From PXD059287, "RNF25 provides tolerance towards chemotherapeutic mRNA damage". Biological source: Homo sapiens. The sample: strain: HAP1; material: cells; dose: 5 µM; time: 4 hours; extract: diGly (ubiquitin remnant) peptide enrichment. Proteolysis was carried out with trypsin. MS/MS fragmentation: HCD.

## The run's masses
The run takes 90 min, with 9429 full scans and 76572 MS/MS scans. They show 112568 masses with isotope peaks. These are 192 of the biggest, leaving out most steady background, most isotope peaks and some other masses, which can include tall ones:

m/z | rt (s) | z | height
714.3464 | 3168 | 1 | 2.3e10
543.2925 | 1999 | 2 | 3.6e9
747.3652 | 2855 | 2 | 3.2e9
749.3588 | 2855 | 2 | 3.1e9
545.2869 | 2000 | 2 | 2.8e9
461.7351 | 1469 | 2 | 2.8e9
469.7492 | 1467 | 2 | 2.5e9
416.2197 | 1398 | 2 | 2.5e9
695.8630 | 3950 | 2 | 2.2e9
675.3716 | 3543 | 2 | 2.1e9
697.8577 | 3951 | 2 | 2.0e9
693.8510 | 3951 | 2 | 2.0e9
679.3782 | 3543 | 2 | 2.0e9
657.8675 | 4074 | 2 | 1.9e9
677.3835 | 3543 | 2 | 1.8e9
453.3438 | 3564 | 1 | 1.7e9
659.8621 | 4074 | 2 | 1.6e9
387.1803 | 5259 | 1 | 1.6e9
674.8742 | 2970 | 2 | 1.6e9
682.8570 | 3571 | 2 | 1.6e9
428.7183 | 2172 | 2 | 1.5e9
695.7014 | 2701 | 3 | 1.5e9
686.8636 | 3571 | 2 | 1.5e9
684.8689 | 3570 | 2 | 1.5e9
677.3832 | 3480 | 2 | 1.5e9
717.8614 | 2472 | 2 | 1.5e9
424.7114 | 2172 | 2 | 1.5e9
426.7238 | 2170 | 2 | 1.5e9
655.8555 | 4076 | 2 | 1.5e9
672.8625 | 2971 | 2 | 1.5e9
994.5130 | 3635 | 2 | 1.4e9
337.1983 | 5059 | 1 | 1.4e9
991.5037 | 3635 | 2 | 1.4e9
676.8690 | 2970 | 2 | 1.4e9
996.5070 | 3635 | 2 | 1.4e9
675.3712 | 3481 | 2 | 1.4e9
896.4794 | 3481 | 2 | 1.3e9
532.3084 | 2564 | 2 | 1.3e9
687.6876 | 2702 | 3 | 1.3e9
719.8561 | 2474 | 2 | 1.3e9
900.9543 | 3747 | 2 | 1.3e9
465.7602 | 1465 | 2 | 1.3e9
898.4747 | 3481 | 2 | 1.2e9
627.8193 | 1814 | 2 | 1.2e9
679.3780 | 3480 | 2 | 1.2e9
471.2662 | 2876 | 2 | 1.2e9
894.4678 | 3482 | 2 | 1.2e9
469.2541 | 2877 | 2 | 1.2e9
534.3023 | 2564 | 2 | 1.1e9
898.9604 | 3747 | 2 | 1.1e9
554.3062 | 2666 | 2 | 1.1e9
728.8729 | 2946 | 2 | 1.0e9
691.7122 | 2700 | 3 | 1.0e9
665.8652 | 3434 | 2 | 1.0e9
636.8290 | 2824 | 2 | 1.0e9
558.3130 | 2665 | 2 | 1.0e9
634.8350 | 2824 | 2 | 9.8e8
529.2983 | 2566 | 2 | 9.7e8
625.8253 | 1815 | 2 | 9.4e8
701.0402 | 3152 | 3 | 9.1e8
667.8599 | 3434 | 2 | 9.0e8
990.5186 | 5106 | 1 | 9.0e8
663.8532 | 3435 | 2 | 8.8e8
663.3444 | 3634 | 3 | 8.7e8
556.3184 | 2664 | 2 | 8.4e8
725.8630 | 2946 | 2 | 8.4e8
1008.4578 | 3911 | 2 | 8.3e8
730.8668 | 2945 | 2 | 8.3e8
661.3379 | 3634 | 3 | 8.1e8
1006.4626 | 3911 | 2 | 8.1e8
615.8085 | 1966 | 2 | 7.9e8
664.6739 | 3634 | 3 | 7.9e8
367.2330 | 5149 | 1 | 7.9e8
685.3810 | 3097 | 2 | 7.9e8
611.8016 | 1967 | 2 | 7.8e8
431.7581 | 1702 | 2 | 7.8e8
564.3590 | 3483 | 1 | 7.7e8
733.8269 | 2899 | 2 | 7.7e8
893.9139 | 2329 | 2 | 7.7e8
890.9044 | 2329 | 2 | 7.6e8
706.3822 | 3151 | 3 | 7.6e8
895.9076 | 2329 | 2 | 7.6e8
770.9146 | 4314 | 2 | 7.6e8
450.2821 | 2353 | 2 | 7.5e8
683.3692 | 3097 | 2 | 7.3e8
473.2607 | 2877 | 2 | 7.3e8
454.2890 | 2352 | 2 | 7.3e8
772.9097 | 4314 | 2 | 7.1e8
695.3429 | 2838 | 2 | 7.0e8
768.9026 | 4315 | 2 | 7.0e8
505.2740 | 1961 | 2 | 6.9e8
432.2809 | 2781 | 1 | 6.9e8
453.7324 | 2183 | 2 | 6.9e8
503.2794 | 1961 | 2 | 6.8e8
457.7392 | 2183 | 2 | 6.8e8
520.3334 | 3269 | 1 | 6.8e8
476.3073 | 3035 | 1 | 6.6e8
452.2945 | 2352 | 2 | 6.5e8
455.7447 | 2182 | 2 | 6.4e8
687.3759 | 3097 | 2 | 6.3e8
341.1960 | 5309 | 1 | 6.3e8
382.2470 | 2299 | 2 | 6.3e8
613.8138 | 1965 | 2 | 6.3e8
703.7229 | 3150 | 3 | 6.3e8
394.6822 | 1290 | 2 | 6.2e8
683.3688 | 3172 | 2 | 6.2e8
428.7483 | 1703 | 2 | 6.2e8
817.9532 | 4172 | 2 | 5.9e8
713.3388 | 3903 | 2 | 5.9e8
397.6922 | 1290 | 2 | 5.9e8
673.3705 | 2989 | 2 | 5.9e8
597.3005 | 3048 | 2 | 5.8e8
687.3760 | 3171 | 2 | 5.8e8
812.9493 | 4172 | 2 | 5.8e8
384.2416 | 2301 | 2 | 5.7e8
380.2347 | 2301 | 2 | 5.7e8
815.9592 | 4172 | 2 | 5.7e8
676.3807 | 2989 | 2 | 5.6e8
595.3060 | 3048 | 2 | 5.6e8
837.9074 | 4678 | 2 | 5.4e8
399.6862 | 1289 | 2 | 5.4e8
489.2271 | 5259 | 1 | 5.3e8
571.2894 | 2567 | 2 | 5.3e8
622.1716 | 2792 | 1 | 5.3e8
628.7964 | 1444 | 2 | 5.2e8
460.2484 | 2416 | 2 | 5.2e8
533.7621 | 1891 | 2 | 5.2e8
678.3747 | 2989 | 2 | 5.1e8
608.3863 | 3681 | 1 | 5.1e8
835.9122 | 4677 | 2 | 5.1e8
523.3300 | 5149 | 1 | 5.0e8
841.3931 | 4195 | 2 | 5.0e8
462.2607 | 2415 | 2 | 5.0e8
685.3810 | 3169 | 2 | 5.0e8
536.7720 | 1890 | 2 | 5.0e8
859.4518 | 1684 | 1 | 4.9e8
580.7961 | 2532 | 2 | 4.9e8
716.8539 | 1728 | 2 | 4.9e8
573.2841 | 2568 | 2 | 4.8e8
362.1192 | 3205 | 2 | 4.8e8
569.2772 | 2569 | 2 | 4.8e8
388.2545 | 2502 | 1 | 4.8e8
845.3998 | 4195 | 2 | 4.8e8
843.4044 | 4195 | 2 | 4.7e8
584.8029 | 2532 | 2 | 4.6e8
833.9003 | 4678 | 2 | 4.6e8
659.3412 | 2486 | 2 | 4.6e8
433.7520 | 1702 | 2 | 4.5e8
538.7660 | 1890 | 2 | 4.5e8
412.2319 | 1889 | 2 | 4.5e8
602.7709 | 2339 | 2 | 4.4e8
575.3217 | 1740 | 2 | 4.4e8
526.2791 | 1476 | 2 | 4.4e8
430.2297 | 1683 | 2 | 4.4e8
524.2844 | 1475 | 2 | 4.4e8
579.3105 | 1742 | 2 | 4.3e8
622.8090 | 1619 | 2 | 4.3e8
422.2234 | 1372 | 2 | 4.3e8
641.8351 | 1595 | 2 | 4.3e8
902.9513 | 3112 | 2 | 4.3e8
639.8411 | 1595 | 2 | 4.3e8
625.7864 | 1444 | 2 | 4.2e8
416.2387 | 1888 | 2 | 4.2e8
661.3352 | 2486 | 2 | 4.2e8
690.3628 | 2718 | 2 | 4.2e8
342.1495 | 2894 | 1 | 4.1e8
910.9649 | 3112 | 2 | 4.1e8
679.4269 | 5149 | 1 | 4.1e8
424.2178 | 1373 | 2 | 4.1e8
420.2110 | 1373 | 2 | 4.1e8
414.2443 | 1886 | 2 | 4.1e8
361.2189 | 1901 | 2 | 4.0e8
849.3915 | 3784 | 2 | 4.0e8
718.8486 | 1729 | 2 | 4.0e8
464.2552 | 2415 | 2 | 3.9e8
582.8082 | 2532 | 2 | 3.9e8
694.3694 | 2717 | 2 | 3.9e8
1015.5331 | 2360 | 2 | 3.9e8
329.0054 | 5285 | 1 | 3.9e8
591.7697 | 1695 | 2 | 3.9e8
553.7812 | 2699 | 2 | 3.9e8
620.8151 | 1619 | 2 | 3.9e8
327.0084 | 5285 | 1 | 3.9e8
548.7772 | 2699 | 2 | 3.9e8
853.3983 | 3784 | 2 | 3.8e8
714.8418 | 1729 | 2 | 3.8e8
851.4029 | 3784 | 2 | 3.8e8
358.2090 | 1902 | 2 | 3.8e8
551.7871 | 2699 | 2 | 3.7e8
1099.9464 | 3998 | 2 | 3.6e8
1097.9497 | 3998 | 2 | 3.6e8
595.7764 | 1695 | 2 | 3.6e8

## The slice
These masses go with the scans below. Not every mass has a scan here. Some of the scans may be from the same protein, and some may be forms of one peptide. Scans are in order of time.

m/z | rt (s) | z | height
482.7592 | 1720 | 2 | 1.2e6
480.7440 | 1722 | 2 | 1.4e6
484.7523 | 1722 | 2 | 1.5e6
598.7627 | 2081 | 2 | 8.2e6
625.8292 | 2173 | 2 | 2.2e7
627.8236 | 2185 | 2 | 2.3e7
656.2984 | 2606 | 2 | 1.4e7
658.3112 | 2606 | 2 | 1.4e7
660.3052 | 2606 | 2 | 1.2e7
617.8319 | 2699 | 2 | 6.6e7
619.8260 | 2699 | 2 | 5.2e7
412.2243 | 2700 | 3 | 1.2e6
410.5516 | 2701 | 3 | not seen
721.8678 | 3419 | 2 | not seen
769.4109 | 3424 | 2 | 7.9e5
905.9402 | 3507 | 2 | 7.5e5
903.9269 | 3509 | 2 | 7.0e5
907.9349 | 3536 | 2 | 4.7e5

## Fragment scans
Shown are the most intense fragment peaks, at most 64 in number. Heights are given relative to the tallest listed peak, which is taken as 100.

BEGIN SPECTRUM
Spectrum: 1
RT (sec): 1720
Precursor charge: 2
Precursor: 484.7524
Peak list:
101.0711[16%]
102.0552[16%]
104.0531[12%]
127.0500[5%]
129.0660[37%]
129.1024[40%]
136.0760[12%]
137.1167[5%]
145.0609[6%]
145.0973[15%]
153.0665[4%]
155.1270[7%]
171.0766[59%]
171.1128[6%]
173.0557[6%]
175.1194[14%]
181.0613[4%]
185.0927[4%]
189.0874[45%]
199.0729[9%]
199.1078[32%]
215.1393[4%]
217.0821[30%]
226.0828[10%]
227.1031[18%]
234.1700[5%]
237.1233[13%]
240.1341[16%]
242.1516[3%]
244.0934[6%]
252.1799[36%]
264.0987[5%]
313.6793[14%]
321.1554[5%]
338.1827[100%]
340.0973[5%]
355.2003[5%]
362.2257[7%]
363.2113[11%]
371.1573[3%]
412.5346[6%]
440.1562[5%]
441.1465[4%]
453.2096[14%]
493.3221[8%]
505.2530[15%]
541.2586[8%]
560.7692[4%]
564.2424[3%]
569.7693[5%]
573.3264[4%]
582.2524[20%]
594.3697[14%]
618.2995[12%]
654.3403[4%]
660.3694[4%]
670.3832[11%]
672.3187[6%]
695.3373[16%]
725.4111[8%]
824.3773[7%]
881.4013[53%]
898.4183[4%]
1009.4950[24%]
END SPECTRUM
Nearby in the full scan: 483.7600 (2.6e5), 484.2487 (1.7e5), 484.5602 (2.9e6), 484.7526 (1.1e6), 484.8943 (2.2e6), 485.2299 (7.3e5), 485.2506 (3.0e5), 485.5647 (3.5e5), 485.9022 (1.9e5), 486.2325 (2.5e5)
Call: ENMTLQPK(+8.01) (80%)
Labelled peaks: 101.0711 [immonium Q]; 102.0552 [a1+]; 104.0531 [immonium M]; 137.1167 [y1-H2O+]; 155.1270 [y1+]; 226.0828 [b2-H2O+]; 234.1700 [y2-H2O+]; 244.0934 [b2+]; 252.1799 [y2+]; 362.2257 [y3-H2O+]; 363.2113 [y6++]; 493.3221 [y4+]; 594.3697 [y5+]; 725.4111 [y6+]

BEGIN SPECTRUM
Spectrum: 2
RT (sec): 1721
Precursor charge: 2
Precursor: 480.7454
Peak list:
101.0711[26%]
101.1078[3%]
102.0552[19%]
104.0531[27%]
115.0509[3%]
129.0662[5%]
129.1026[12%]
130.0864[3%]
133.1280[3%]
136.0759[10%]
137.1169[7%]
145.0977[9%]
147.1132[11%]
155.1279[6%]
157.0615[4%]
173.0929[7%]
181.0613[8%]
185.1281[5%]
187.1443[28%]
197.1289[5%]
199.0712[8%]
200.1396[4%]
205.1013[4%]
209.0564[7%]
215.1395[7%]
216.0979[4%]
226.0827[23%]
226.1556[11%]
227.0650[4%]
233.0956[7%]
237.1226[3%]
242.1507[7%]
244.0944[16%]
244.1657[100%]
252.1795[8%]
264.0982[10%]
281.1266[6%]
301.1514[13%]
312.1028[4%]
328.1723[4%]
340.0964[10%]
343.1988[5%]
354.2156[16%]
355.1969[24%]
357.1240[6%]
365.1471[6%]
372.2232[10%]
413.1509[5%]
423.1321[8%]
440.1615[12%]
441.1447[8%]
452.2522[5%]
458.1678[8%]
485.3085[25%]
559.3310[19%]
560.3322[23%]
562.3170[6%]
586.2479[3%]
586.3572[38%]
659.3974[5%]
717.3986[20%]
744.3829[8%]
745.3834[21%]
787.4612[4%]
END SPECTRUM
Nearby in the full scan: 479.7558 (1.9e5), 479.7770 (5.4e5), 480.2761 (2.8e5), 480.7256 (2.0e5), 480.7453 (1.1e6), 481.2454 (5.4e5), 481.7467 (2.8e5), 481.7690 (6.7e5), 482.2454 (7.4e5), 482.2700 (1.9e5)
Call: ENMTLQPK (99%)
Labelled peaks: 101.0711 [immonium Q]; 101.1078 [immonium K]; 102.0552 [a1+]; 104.0531 [immonium M]; 129.1026 [y1-H2O+]; 130.0864 [y1-NH3+]; 147.1132 [y1+]; 187.1443 [internal TL-CO]; 197.1289 [internal TL-H2O]; 205.1013 [internal MT-CO]; 215.1395 [internal TL]; 216.0979 [a2+]; 226.0827 [b2-H2O+]; 226.1556 [y2-H2O+]; 227.0650 [b2-NH3+]; 233.0956 [internal MT]; 242.1507 [internal LQ]; 244.0944 [b2+]; 244.1657 [y2+]; 343.1988 [internal TLQ]; 354.2156 [y3-H2O+]; 355.1969 [y3-NH3+]; 357.1240 [b3-H2O+]; 372.2232 [y3+]; 458.1678 [b4-H2O+]; 485.3085 [y4+]; 586.3572 [y5+]; 717.3986 [y6+]

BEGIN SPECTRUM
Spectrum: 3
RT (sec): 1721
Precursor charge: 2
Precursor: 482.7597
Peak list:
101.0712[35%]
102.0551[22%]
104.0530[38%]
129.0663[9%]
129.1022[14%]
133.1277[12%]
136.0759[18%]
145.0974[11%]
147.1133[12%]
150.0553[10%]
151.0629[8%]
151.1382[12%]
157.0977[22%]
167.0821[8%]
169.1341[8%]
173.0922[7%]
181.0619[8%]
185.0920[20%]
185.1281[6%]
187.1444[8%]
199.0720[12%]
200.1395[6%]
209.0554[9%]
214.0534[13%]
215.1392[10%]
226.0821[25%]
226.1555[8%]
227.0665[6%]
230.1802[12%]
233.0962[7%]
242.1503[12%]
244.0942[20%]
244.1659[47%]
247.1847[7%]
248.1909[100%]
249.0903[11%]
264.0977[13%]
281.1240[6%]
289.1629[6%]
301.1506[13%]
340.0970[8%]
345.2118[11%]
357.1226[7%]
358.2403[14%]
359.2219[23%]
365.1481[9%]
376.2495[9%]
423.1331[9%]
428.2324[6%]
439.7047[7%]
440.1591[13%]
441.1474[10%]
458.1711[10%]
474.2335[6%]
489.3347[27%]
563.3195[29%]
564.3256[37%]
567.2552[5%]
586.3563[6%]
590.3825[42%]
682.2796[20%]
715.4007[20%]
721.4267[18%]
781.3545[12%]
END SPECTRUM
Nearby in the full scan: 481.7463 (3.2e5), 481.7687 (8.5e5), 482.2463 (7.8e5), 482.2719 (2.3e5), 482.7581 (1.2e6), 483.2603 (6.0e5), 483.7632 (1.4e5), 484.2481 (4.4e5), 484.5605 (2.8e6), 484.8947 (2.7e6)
Against scan 2, this peptide measures about 4.03 Da heavier. Shared peaks include that scan's b2+. Shifted by that mass: scan 2's y1+ to 151.1382, y2+ to 248.1909, y3+ to 376.2495, y4+ to 489.3347, y5+ to 590.3825.
Call: ENMTLQPK(+4.03) (99%)
Labelled peaks: 101.0712 [immonium Q]; 102.0551 [a1+]; 104.0530 [immonium M]; 133.1277 [y1-H2O+]; 151.1382 [y1+]; 226.0821 [b2-H2O+]; 227.0665 [b2-NH3+]; 230.1802 [y2-H2O+]; 244.0942 [b2+]; 248.1909 [y2+]; 357.1226 [b3-H2O+]; 358.2403 [y3-H2O+]; 359.2219 [y3-NH3+]; 376.2495 [y3+]; 458.1711 [b4-H2O+]; 489.3347 [y4+]; 590.3825 [y5+]; 721.4267 [y6+]

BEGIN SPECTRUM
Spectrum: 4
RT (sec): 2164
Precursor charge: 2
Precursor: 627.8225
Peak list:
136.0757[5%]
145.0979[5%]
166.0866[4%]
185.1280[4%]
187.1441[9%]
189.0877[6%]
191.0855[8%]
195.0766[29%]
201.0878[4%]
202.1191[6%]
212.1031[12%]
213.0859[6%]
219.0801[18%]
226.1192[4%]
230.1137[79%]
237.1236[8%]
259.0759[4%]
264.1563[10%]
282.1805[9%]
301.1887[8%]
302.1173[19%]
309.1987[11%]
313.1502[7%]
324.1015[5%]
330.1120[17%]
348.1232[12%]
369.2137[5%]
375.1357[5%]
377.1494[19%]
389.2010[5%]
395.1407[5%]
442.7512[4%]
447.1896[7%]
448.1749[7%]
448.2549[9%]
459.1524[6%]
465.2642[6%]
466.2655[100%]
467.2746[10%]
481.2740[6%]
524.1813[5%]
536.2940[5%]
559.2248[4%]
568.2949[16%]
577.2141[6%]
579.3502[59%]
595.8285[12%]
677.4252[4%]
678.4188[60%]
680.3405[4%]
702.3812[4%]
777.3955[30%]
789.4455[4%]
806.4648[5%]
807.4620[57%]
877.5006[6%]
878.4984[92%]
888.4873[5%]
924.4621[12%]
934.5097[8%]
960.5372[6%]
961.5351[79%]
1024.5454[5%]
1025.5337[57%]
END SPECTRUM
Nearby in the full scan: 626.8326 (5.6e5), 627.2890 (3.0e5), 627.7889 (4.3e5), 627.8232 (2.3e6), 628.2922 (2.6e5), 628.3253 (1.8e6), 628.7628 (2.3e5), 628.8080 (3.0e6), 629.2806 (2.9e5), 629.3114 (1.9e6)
Call: TQM(+15.99)AEVLPSPR(+10.01) (99%)
Labelled peaks: 185.1280 [y1+]; 191.0855 [internal M(+15.99)A-CO]; 201.0878 [internal AE]; 202.1191 [a2+]; 212.1031 [b2-H2O+]; 213.0859 [b2-NH3+]; 219.0801 [internal M(+15.99)A]; 230.1137 [b2+]; 282.1805 [y2+]; 313.1502 [b3-CH4SO+]; 330.1120 [internal M(+15.99)AE-H2O]; 348.1232 [internal M(+15.99)AE]; 369.2137 [y3+]; 377.1494 [b3+]; 447.1896 [internal M(+15.99)AEV]; 448.2549 [y4-H2O+]; 466.2655 [y4+]; 559.2248 [b5-H2O+]; 568.2949 [y10-H2O++]; 579.3502 [y5+]; 595.8285 [precursor-CH4SO++]; 678.4188 [y6+]; 789.4455 [y7-H2O+]; 807.4620 [y7+]; 878.4984 [y8+]; 961.5351 [y9-CH4SO+]; 1025.5337 [y9+]

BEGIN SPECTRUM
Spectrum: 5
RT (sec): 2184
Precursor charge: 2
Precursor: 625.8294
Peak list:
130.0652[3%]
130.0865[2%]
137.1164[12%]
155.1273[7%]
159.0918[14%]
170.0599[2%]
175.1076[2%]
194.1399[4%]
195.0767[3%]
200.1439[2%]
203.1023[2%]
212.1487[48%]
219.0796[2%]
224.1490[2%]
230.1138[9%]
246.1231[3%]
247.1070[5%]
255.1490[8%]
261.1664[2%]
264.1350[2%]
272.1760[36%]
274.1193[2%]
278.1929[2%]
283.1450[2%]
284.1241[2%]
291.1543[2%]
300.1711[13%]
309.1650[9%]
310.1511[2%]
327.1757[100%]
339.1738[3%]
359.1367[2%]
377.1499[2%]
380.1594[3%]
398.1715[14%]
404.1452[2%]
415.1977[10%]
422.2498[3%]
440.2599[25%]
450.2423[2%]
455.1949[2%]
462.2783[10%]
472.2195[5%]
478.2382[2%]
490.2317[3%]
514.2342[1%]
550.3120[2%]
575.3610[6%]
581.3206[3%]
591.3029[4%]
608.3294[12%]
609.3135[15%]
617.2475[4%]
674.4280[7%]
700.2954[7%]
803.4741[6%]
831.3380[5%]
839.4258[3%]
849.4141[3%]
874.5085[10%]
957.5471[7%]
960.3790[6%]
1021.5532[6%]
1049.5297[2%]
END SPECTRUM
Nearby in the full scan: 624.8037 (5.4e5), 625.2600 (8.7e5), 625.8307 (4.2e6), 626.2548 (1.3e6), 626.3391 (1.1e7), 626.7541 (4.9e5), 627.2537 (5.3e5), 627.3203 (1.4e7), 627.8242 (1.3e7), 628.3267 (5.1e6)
Compared with scan 4, this peptide measures about 3.99 Da lighter. The peaks in common include scan 4's b2+ and b3+. Moved by the same mass: scan 4's y2+ to 278.1929, y4+ to 462.2783, y5+ to 575.3610, y6+ to 674.4280, y7+ to 803.4741.
Call: TQM(+15.99)AEVLPSPR(+6.02) (90%)
Labelled peaks: 230.1138 [b2+]; 261.1664 [y2-NH3+]; 278.1929 [y2+]; 359.1367 [b3-H2O+]; 377.1499 [b3+]; 462.2783 [y4+]; 575.3610 [y5+]; 674.4280 [y6+]; 803.4741 [y7+]; 874.5085 [y8+]; 957.5471 [y9-CH4SO+]; 1021.5532 [y9+]

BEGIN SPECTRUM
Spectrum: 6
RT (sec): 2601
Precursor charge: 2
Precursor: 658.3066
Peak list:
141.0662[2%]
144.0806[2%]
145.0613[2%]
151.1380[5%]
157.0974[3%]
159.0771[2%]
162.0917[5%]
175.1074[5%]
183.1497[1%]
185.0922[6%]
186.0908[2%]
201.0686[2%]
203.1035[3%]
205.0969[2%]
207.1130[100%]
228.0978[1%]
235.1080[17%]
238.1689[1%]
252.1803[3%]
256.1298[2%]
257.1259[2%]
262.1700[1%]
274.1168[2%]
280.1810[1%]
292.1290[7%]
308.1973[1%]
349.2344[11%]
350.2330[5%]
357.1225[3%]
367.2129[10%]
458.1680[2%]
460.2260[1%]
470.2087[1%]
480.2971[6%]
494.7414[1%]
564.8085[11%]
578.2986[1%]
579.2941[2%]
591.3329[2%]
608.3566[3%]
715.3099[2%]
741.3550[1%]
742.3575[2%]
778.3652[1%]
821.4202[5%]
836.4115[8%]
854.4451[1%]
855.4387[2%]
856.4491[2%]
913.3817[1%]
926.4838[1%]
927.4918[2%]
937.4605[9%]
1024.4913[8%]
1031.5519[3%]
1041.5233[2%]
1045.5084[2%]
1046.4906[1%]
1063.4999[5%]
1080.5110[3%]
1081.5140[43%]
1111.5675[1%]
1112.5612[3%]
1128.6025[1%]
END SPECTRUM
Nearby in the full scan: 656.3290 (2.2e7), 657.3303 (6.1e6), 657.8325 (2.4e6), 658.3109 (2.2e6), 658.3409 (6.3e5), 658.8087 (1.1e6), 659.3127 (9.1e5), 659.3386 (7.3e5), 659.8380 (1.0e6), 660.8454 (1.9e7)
Call: SFGSTC[+125.0477]QLSEK[+4.0251] (90%)
Labelled peaks: 145.0613 [internal GS]; 151.1380 [y1+]; 205.0969 [internal FG]; 207.1130 [a2+]; 235.1080 [b2+]; 262.1700 [y2-H2O+]; 274.1168 [b3-H2O+]; 280.1810 [y2+]; 292.1290 [b3+]; 357.1225 [internal C[+125.0477]Q]; 367.2129 [y3+]; 458.1680 [internal TC[+125.0477]Q]; 460.2260 [y7-H2O++]; 470.2087 [internal C[+125.0477]QL]; 480.2971 [y4+]; 591.3329 [y5-NH3+]; 608.3566 [y5+]; 836.4115 [y6+]; 937.4605 [y7+]; 1024.4913 [y8+]; 1063.4999 [y9-H2O+]; 1081.5140 [y9+]

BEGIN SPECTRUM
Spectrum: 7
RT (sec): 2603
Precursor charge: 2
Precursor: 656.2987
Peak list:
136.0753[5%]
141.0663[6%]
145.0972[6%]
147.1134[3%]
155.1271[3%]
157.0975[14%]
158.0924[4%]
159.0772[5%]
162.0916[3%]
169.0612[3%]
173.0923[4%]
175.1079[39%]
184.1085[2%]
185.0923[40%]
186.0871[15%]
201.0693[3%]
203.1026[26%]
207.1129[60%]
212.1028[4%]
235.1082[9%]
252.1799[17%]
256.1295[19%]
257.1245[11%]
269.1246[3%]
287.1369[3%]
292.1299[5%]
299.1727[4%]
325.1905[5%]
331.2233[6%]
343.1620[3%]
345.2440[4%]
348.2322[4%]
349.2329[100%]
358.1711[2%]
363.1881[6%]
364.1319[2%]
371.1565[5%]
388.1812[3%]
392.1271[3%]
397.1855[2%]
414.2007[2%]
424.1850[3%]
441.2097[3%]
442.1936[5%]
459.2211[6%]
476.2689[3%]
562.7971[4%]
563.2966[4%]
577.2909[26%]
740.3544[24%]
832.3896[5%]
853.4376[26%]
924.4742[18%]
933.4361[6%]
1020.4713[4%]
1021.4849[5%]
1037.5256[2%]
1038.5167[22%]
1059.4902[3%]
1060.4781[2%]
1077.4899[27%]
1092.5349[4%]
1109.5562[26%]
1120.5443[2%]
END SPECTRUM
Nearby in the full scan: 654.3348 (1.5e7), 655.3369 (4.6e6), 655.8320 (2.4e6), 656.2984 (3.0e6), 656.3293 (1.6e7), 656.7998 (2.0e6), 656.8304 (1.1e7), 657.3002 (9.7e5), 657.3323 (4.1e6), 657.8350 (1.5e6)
Compared with scan 6, this peptide measures about 4.02 Da lighter. The peaks in common include that scan's b2+ and b3+. Shifted by that mass: scan 6's y3+ to 363.1881, y4+ to 476.2689, y6+ to 832.3896, y7+ to 933.4361, y8+ to 1020.4713.
Call: SFGSTC[+125.0477]QLSEK (90%)
Labelled peaks: 147.1134 [y1+]; 207.1129 [a2+]; 235.1082 [b2+]; 292.1299 [b3+]; 363.1881 [y3+]; 476.2689 [y4+]; 832.3896 [y6+]; 933.4361 [y7+]; 1020.4713 [y8+]; 1077.4899 [y9+]

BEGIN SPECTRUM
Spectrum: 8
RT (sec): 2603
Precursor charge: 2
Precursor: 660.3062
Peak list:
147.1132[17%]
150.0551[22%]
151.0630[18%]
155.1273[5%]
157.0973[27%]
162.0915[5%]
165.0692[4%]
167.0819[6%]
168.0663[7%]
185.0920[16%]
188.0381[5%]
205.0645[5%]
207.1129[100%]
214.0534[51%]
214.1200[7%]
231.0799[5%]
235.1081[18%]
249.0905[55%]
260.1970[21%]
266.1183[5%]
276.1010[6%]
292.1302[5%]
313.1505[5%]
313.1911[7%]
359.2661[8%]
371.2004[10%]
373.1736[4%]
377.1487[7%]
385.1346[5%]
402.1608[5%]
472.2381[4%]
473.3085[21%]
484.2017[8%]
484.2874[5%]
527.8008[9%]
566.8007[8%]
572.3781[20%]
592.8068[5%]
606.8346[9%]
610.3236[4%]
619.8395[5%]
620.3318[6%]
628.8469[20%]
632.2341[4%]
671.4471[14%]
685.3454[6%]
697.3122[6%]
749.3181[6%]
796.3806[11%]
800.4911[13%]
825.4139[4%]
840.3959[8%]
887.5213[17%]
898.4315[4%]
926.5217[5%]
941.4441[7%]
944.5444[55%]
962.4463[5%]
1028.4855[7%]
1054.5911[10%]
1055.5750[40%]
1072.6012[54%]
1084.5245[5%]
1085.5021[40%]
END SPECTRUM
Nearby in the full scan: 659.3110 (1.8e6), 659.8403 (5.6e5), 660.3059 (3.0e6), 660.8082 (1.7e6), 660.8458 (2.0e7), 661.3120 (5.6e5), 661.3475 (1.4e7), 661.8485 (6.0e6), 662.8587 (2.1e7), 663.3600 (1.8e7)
Against scan 7, this peptide measures about 8.01 Da heavier. Recurring here: scan 7's b2+ and b3+. Moved by the same mass: that scan's y1+ to 155.1273, y3+ to 371.2004, y4+ to 484.2874, y6+ to 840.3959, y7+ to 941.4441.
Call: SFGSTC[+125.0477]QLSEK[+8.0142] (85%)
Labelled peaks: 155.1273 [y1+]; 207.1129 [a2+]; 235.1081 [b2+]; 292.1302 [b3+]; 371.2004 [y3+]; 484.2874 [y4+]; 840.3959 [y6+]; 941.4441 [y7+]; 1028.4855 [y8+]; 1085.5021 [y9+]

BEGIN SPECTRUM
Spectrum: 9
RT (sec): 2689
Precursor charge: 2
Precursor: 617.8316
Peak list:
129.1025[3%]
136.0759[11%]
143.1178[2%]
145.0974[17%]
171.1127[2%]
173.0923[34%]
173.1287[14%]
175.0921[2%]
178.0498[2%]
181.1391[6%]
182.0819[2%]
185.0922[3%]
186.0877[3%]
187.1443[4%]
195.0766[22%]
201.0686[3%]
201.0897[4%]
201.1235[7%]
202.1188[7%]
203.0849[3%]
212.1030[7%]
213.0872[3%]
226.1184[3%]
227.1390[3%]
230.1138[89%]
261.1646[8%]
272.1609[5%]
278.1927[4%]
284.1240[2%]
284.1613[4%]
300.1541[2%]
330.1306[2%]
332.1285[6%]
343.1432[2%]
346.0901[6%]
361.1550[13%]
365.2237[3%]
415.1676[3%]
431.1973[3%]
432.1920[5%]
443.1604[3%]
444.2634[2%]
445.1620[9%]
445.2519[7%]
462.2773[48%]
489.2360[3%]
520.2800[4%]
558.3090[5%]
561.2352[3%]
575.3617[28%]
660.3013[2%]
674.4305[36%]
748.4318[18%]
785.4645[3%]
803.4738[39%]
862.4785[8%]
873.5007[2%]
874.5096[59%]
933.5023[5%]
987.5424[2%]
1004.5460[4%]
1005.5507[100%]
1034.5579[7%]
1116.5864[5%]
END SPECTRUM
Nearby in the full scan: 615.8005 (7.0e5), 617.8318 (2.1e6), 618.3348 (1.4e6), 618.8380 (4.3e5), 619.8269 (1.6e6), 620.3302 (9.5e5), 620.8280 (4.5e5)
Against scan 5, the neutral mass is about 16.00 Da lighter. Shared peaks include scan 5's b2+, y2+, y4+, y5+, y6+, y7+ and y8+. Moved by the same mass: that scan's b3+ to 361.1550, y9+ to 1005.5507.
Call: TQMAEVLPSPR(+6.02) (99%)
Labelled peaks: 175.0921 [internal MA-CO]; 181.1391 [y1+]; 185.0922 [internal PS]; 202.1188 [a2+]; 203.0849 [internal MA]; 212.1030 [b2-H2O+]; 213.0872 [b2-NH3+]; 230.1138 [b2+]; 261.1646 [y2-NH3+]; 278.1927 [y2+]; 300.1541 [internal AEV]; 332.1285 [internal MAE]; 343.1432 [b3-H2O+]; 361.1550 [b3+]; 365.2237 [y3+]; 415.1676 [b4-NH3+]; 431.1973 [internal MAEV]; 432.1920 [b4+]; 444.2634 [y4-H2O+]; 445.2519 [y4-NH3+]; 462.2773 [y4+]; 558.3090 [y10-H2O++]; 561.2352 [b5+]; 575.3617 [y5+]; 660.3013 [b6+]; 674.4305 [y6+]; 785.4645 [y7-H2O+]; 803.4738 [y7+]; 874.5096 [y8+]; 987.5424 [y9-H2O+]; 1005.5507 [y9+]; 1116.5864 [y10-NH3+]

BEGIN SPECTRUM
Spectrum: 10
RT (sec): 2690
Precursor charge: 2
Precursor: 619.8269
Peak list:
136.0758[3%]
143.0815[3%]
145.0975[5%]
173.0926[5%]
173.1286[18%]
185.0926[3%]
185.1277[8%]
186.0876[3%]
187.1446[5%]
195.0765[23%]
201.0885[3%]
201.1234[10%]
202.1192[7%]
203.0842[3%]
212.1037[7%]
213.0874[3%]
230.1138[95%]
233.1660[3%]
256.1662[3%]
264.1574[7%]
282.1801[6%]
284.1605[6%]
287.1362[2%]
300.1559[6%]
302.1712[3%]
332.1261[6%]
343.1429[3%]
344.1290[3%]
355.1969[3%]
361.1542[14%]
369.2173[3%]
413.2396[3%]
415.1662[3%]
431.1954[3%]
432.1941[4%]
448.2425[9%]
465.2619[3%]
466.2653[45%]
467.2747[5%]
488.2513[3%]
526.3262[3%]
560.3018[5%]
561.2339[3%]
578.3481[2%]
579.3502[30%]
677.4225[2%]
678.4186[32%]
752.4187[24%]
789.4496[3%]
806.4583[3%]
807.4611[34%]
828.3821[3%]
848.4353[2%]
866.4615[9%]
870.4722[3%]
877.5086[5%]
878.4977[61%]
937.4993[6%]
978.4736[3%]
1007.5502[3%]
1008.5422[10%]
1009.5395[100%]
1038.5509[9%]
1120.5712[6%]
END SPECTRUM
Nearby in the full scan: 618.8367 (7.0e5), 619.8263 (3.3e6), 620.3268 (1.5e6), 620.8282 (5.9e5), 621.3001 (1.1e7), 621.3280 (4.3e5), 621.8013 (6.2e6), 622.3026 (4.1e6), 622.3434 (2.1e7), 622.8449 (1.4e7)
Compared with scan 4, this peptide measures about 15.99 Da lighter. Shared peaks include that scan's b2+, y1+, y2+, y4+, y5+, y6+, y7+ and y8+. Moved by the same mass: scan 4's b3+ to 361.1542, y9+ to 1009.5395.
Call: TQMAEVLPSPR(+10.01) (99%)
Labelled peaks: 173.0926 [internal AE-CO]; 185.0926 [internal PS]; 185.1277 [y1+]; 201.0885 [internal AE]; 202.1192 [a2+]; 203.0842 [internal MA]; 212.1037 [b2-H2O+]; 213.0874 [b2-NH3+]; 230.1138 [b2+]; 282.1801 [y2+]; 300.1559 [internal AEV]; 332.1261 [internal MAE]; 343.1429 [b3-H2O+]; 344.1290 [b3-NH3+]; 361.1542 [b3+]; 413.2396 [internal AEVL]; 415.1662 [b4-NH3+]; 431.1954 [internal MAEV]; 432.1941 [b4+]; 466.2653 [y4+]; 560.3018 [y10-H2O++]; 561.2339 [b5+]; 579.3502 [y5+]; 678.4186 [y6+]; 789.4496 [y7-H2O+]; 807.4611 [y7+]; 878.4977 [y8+]; 1009.5395 [y9+]; 1120.5712 [y10-NH3+]

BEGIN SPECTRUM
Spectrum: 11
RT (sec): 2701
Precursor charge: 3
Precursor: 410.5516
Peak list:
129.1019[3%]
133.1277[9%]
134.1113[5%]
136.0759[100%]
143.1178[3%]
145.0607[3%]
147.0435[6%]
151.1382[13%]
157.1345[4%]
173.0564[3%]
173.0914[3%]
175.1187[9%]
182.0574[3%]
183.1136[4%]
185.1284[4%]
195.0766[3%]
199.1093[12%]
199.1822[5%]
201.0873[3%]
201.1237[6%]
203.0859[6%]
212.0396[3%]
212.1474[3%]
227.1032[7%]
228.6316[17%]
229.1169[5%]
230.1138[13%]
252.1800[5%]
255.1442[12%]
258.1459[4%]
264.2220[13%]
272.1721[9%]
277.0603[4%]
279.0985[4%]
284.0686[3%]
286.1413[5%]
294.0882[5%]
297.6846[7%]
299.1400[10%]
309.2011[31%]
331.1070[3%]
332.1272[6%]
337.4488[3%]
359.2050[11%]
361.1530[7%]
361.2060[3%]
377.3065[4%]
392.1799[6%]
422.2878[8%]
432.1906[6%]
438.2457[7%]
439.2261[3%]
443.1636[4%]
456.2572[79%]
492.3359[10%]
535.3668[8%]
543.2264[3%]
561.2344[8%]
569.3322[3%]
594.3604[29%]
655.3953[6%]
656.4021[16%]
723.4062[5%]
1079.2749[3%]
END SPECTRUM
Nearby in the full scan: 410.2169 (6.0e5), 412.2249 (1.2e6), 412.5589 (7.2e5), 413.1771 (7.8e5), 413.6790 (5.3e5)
Call: TQMAEVLPSPR as its M+1 isotope (99%)
Labelled peaks: 175.1187 [y1+]; 228.6316 [y4++]; 230.1138 [b2+]; 255.1442 [y2-NH3+]; 272.1721 [y2+]; 332.1272 [internal MAE]; 359.2050 [y3+]; 361.1530 [b3+]; 432.1906 [b4+]; 438.2457 [y4-H2O+]; 439.2261 [y4-NH3+]; 456.2572 [y4+]; 543.2264 [b5-H2O+]; 561.2344 [b5+]

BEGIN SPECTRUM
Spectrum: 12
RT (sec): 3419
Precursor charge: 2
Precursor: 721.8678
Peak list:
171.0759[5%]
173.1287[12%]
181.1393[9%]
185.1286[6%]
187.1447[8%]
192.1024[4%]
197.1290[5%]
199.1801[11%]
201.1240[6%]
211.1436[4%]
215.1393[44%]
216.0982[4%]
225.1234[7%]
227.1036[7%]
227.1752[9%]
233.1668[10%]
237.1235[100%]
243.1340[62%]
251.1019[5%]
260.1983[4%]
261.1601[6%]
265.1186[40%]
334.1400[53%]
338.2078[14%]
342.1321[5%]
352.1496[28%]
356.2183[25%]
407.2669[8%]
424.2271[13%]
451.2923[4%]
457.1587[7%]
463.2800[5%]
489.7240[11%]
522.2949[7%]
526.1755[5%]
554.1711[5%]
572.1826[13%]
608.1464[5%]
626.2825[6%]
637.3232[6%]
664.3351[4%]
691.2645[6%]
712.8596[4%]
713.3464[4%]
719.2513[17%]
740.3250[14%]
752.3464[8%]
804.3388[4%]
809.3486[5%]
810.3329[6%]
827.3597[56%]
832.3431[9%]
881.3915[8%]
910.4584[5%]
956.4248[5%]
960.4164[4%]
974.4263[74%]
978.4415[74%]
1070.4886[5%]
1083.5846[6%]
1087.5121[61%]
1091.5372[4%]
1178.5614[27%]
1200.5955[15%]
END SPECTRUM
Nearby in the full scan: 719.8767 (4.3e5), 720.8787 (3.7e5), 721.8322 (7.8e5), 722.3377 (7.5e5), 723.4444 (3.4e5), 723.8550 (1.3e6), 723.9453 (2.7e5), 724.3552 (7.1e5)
Call: ELILFSNSDNER(+6.02) (99%)
Labelled peaks: 181.1393 [y1+]; 199.1801 [internal LI-CO]; 215.1393 [a2+]; 225.1234 [b2-H2O+]; 227.1752 [internal LI]; 233.1668 [internal LF-CO]; 243.1340 [b2+]; 261.1601 [internal LF]; 338.2078 [b3-H2O+]; 356.2183 [b3+]; 424.2271 [y3+]; 451.2923 [b4-H2O+]; 626.2825 [y5+]; 712.8596 [precursor-H2O++]; 713.3464 [precursor-NH3++]; 740.3250 [y6+]; 809.3486 [y7-H2O+]; 810.3329 [y7-NH3+]; 827.3597 [y7+]; 956.4248 [y8-H2O+]; 974.4263 [y8+]; 1070.4886 [y9-NH3+]; 1087.5121 [y9+]; 1200.5955 [y10+]

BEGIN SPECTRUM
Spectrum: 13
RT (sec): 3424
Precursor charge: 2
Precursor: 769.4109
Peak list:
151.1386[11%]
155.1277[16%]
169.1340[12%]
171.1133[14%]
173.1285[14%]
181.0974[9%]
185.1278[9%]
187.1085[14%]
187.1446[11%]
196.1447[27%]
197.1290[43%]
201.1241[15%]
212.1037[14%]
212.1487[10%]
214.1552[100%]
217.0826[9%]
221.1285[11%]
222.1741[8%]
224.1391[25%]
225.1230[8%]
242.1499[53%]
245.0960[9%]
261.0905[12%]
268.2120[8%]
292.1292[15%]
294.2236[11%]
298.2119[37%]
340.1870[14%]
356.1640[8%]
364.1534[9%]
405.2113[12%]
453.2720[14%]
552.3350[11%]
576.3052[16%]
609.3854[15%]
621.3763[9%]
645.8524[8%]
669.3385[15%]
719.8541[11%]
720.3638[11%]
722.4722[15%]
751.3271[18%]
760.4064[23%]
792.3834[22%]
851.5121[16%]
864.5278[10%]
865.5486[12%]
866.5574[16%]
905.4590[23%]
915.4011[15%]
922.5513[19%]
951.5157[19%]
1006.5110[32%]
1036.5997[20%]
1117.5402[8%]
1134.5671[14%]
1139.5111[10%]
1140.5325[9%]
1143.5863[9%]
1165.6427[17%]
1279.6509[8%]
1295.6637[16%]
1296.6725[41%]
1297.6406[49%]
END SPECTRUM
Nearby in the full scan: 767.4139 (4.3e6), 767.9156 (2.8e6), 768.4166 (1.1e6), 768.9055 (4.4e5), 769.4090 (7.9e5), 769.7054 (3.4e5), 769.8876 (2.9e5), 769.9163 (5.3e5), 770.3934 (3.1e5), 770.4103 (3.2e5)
Call: QIMENAEINNIIK(+8.01) (99%)
Labelled peaks: 155.1277 [y1+]; 214.1552 [a2+]; 224.1391 [b2-H2O+]; 225.1230 [b2-NH3+]; 242.1499 [b2+]; 268.2120 [y2+]; 356.1640 [b3-NH3+]; 453.2720 [y8-NH3++]; 609.3854 [y5+]; 722.4722 [y6+]; 760.4064 [precursor-H2O++]; 851.5121 [y7+]; 922.5513 [y8+]; 1036.5997 [y9+]; 1139.5111 [b10-H2O+]; 1165.6427 [y10+]; 1279.6509 [y11-NH3+]; 1296.6725 [y11+]

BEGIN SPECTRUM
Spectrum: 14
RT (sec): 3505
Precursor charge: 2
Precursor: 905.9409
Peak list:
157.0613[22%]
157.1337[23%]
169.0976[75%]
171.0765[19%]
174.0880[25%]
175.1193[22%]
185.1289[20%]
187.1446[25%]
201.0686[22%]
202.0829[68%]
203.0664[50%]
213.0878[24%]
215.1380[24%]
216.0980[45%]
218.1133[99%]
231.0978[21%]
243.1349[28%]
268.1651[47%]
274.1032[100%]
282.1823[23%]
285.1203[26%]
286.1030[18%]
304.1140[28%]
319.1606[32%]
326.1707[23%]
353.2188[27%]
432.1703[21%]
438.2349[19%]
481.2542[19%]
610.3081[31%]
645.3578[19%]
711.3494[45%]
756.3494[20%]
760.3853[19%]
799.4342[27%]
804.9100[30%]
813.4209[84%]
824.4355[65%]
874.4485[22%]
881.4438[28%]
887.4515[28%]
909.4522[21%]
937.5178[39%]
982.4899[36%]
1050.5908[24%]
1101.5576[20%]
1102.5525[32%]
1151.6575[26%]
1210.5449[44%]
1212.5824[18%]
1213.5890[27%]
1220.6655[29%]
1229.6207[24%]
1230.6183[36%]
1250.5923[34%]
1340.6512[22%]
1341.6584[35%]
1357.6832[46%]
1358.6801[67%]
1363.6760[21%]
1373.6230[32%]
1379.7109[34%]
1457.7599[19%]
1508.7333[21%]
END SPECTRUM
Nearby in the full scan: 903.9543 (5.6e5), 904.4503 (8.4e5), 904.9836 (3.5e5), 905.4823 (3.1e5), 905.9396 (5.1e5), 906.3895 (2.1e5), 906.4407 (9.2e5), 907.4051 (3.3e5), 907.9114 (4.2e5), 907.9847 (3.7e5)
Call: NSTEC[+125.0477]TLILTEGDSAK[+4.0251] (90%)
Labelled peaks: 174.0880 [a2+]; 202.0829 [b2+]; 274.1032 [internal DSA]; 285.1203 [b3-H2O+]; 286.1030 [b3-NH3+]; 432.1703 [b4+]; 481.2542 [y5+]; 610.3081 [y6+]; 711.3494 [y7+]; 824.4355 [y8+]; 937.5178 [y9+]; 1050.5908 [y10+]; 1151.6575 [y11+]; 1379.7109 [y12+]; 1508.7333 [y13+]

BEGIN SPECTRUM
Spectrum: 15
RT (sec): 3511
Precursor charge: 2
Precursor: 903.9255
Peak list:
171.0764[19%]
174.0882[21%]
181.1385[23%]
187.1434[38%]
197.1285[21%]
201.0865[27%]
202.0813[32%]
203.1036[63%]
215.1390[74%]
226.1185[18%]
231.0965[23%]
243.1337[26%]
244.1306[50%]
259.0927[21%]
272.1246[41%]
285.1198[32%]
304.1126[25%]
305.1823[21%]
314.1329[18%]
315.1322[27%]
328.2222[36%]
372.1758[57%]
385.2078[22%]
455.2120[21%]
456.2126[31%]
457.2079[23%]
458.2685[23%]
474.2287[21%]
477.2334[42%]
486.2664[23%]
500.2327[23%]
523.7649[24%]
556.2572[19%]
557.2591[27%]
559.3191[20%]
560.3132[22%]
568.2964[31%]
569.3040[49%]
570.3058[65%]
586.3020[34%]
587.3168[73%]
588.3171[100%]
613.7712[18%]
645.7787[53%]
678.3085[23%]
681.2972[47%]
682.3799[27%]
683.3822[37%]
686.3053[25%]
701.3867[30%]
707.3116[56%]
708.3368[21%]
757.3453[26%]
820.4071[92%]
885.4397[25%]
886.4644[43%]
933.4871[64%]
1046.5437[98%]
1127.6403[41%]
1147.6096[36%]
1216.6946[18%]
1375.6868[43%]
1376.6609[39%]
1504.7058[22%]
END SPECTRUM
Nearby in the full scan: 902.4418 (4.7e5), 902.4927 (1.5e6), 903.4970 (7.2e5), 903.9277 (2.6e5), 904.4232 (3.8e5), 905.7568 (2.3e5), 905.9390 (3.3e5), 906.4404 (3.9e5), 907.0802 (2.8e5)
Compared with scan 14, this peptide measures about 4.03 Da lighter. The peaks in common include that scan's b2+. Shifted by that mass: scan 14's y5+ to 477.2334, y7+ to 707.3116, y8+ to 820.4071, y9+ to 933.4871, y11+ to 1147.6096.
Call: NSTEC[+125.0477]TLILTEGDSAK (90%)
Labelled peaks: 174.0882 [a2+]; 202.0813 [b2+]; 285.1198 [b3-H2O+]; 305.1823 [y3+]; 328.2222 [internal TLI]; 477.2334 [y5+]; 707.3116 [y7+]; 820.4071 [y8+]; 933.4871 [y9+]; 1147.6096 [y11+]; 1375.6868 [y12+]; 1504.7058 [y13+]

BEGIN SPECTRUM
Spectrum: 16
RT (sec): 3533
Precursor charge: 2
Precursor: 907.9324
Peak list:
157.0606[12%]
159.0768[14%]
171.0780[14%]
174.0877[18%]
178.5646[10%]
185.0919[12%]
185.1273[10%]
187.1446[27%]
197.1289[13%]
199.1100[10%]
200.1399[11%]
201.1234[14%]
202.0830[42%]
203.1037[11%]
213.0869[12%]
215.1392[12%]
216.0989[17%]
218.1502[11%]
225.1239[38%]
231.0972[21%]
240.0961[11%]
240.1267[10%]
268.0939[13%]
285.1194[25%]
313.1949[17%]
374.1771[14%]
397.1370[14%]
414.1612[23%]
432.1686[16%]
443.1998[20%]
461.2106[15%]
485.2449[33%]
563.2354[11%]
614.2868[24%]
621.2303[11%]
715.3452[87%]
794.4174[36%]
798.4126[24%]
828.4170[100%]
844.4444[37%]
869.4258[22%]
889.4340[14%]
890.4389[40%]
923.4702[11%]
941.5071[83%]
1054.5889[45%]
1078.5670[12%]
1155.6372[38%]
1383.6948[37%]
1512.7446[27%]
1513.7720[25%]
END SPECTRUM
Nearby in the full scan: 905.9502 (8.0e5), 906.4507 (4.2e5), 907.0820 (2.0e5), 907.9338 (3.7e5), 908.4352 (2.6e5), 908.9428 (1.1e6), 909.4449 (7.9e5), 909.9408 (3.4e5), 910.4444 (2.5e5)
Relative to scan 15, the neutral mass is about 8.01 Da heavier. The peaks in common include that scan's b2+. Shifted by that mass: scan 15's y3+ to 313.1949, y5+ to 485.2449, y8+ to 828.4170, y9+ to 941.5071, y11+ to 1155.6372.
Call: NSTEC[+125.0477]TLILTEGDSAK[+8.0142] (90%)
Labelled peaks: 159.0768 [internal SA]; 174.0877 [a2+]; 187.1446 [internal TL-CO]; 197.1289 [internal TL-H2O]; 202.0830 [b2+]; 203.1037 [internal TE-CO]; 213.0869 [internal TE-H2O]; 215.1392 [internal TL]; 231.0972 [internal TE]; 285.1194 [b3-H2O+]; 313.1949 [y3+]; 414.1612 [b4-H2O+]; 432.1686 [b4+]; 443.1998 [internal C[+125.0477]TL]; 485.2449 [y5+]; 614.2868 [y6+]; 715.3452 [y7+]; 828.4170 [y8+]; 941.5071 [y9+]; 1054.5889 [y10+]; 1155.6372 [y11+]; 1383.6948 [y12+]; 1512.7446 [y13+]

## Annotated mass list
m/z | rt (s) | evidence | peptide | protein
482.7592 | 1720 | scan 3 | ENMTLQPK(+4.03) | TOP2A (or a close relative)
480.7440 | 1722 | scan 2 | ENMTLQPK | TOP2A (or a close relative)
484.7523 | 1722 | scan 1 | ENMTLQPK(+8.01) (uncertain) | TOP2A (or a close relative), if the peptide is right
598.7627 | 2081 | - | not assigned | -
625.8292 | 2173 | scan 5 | TQM(+15.99)AEVLPSPR(+6.02) | TOP2A
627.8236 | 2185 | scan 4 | TQM(+15.99)AEVLPSPR(+10.01) | TOP2A
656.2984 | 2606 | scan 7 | SFGSTC[+125.0477]QLSEK | TOP2A
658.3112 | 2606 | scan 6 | SFGSTC[+125.0477]QLSEK[+4.0251] | TOP2A
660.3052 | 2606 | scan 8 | SFGSTC[+125.0477]QLSEK[+8.0142] | TOP2A
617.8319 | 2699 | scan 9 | TQMAEVLPSPR(+6.02) | TOP2A
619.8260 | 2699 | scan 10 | TQMAEVLPSPR(+10.01) | TOP2A
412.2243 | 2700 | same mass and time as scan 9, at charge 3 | TQMAEVLPSPR(+6.02) | TOP2A
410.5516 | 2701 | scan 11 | TQMAEVLPSPR as its M+1 isotope | TOP2A
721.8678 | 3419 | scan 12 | ELILFSNSDNER(+6.02) | TOP2A (or a close relative)
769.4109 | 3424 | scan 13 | QIMENAEINNIIK(+8.01) | TOP2A (or a close relative)
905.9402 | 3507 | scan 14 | NSTEC[+125.0477]TLILTEGDSAK[+4.0251] | TOP2A
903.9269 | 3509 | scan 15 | NSTEC[+125.0477]TLILTEGDSAK | TOP2A
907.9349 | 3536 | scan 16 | NSTEC[+125.0477]TLILTEGDSAK[+8.0142] | TOP2A

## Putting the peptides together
- Scans 2, 3, 4, 5, 6, 7, 8, 9, 10, 11, 12, 13, 14, 15 and 16: 6 peptides of DNA topoisomerase 2-alpha (TOP2A, P11388). These scans cover residues 379-397, 451-466, 500-512, 702-713 and 1205-1215 of its 1531 residues. 3 of the peptides could also come from a close relative. Scan 1 may belong here too.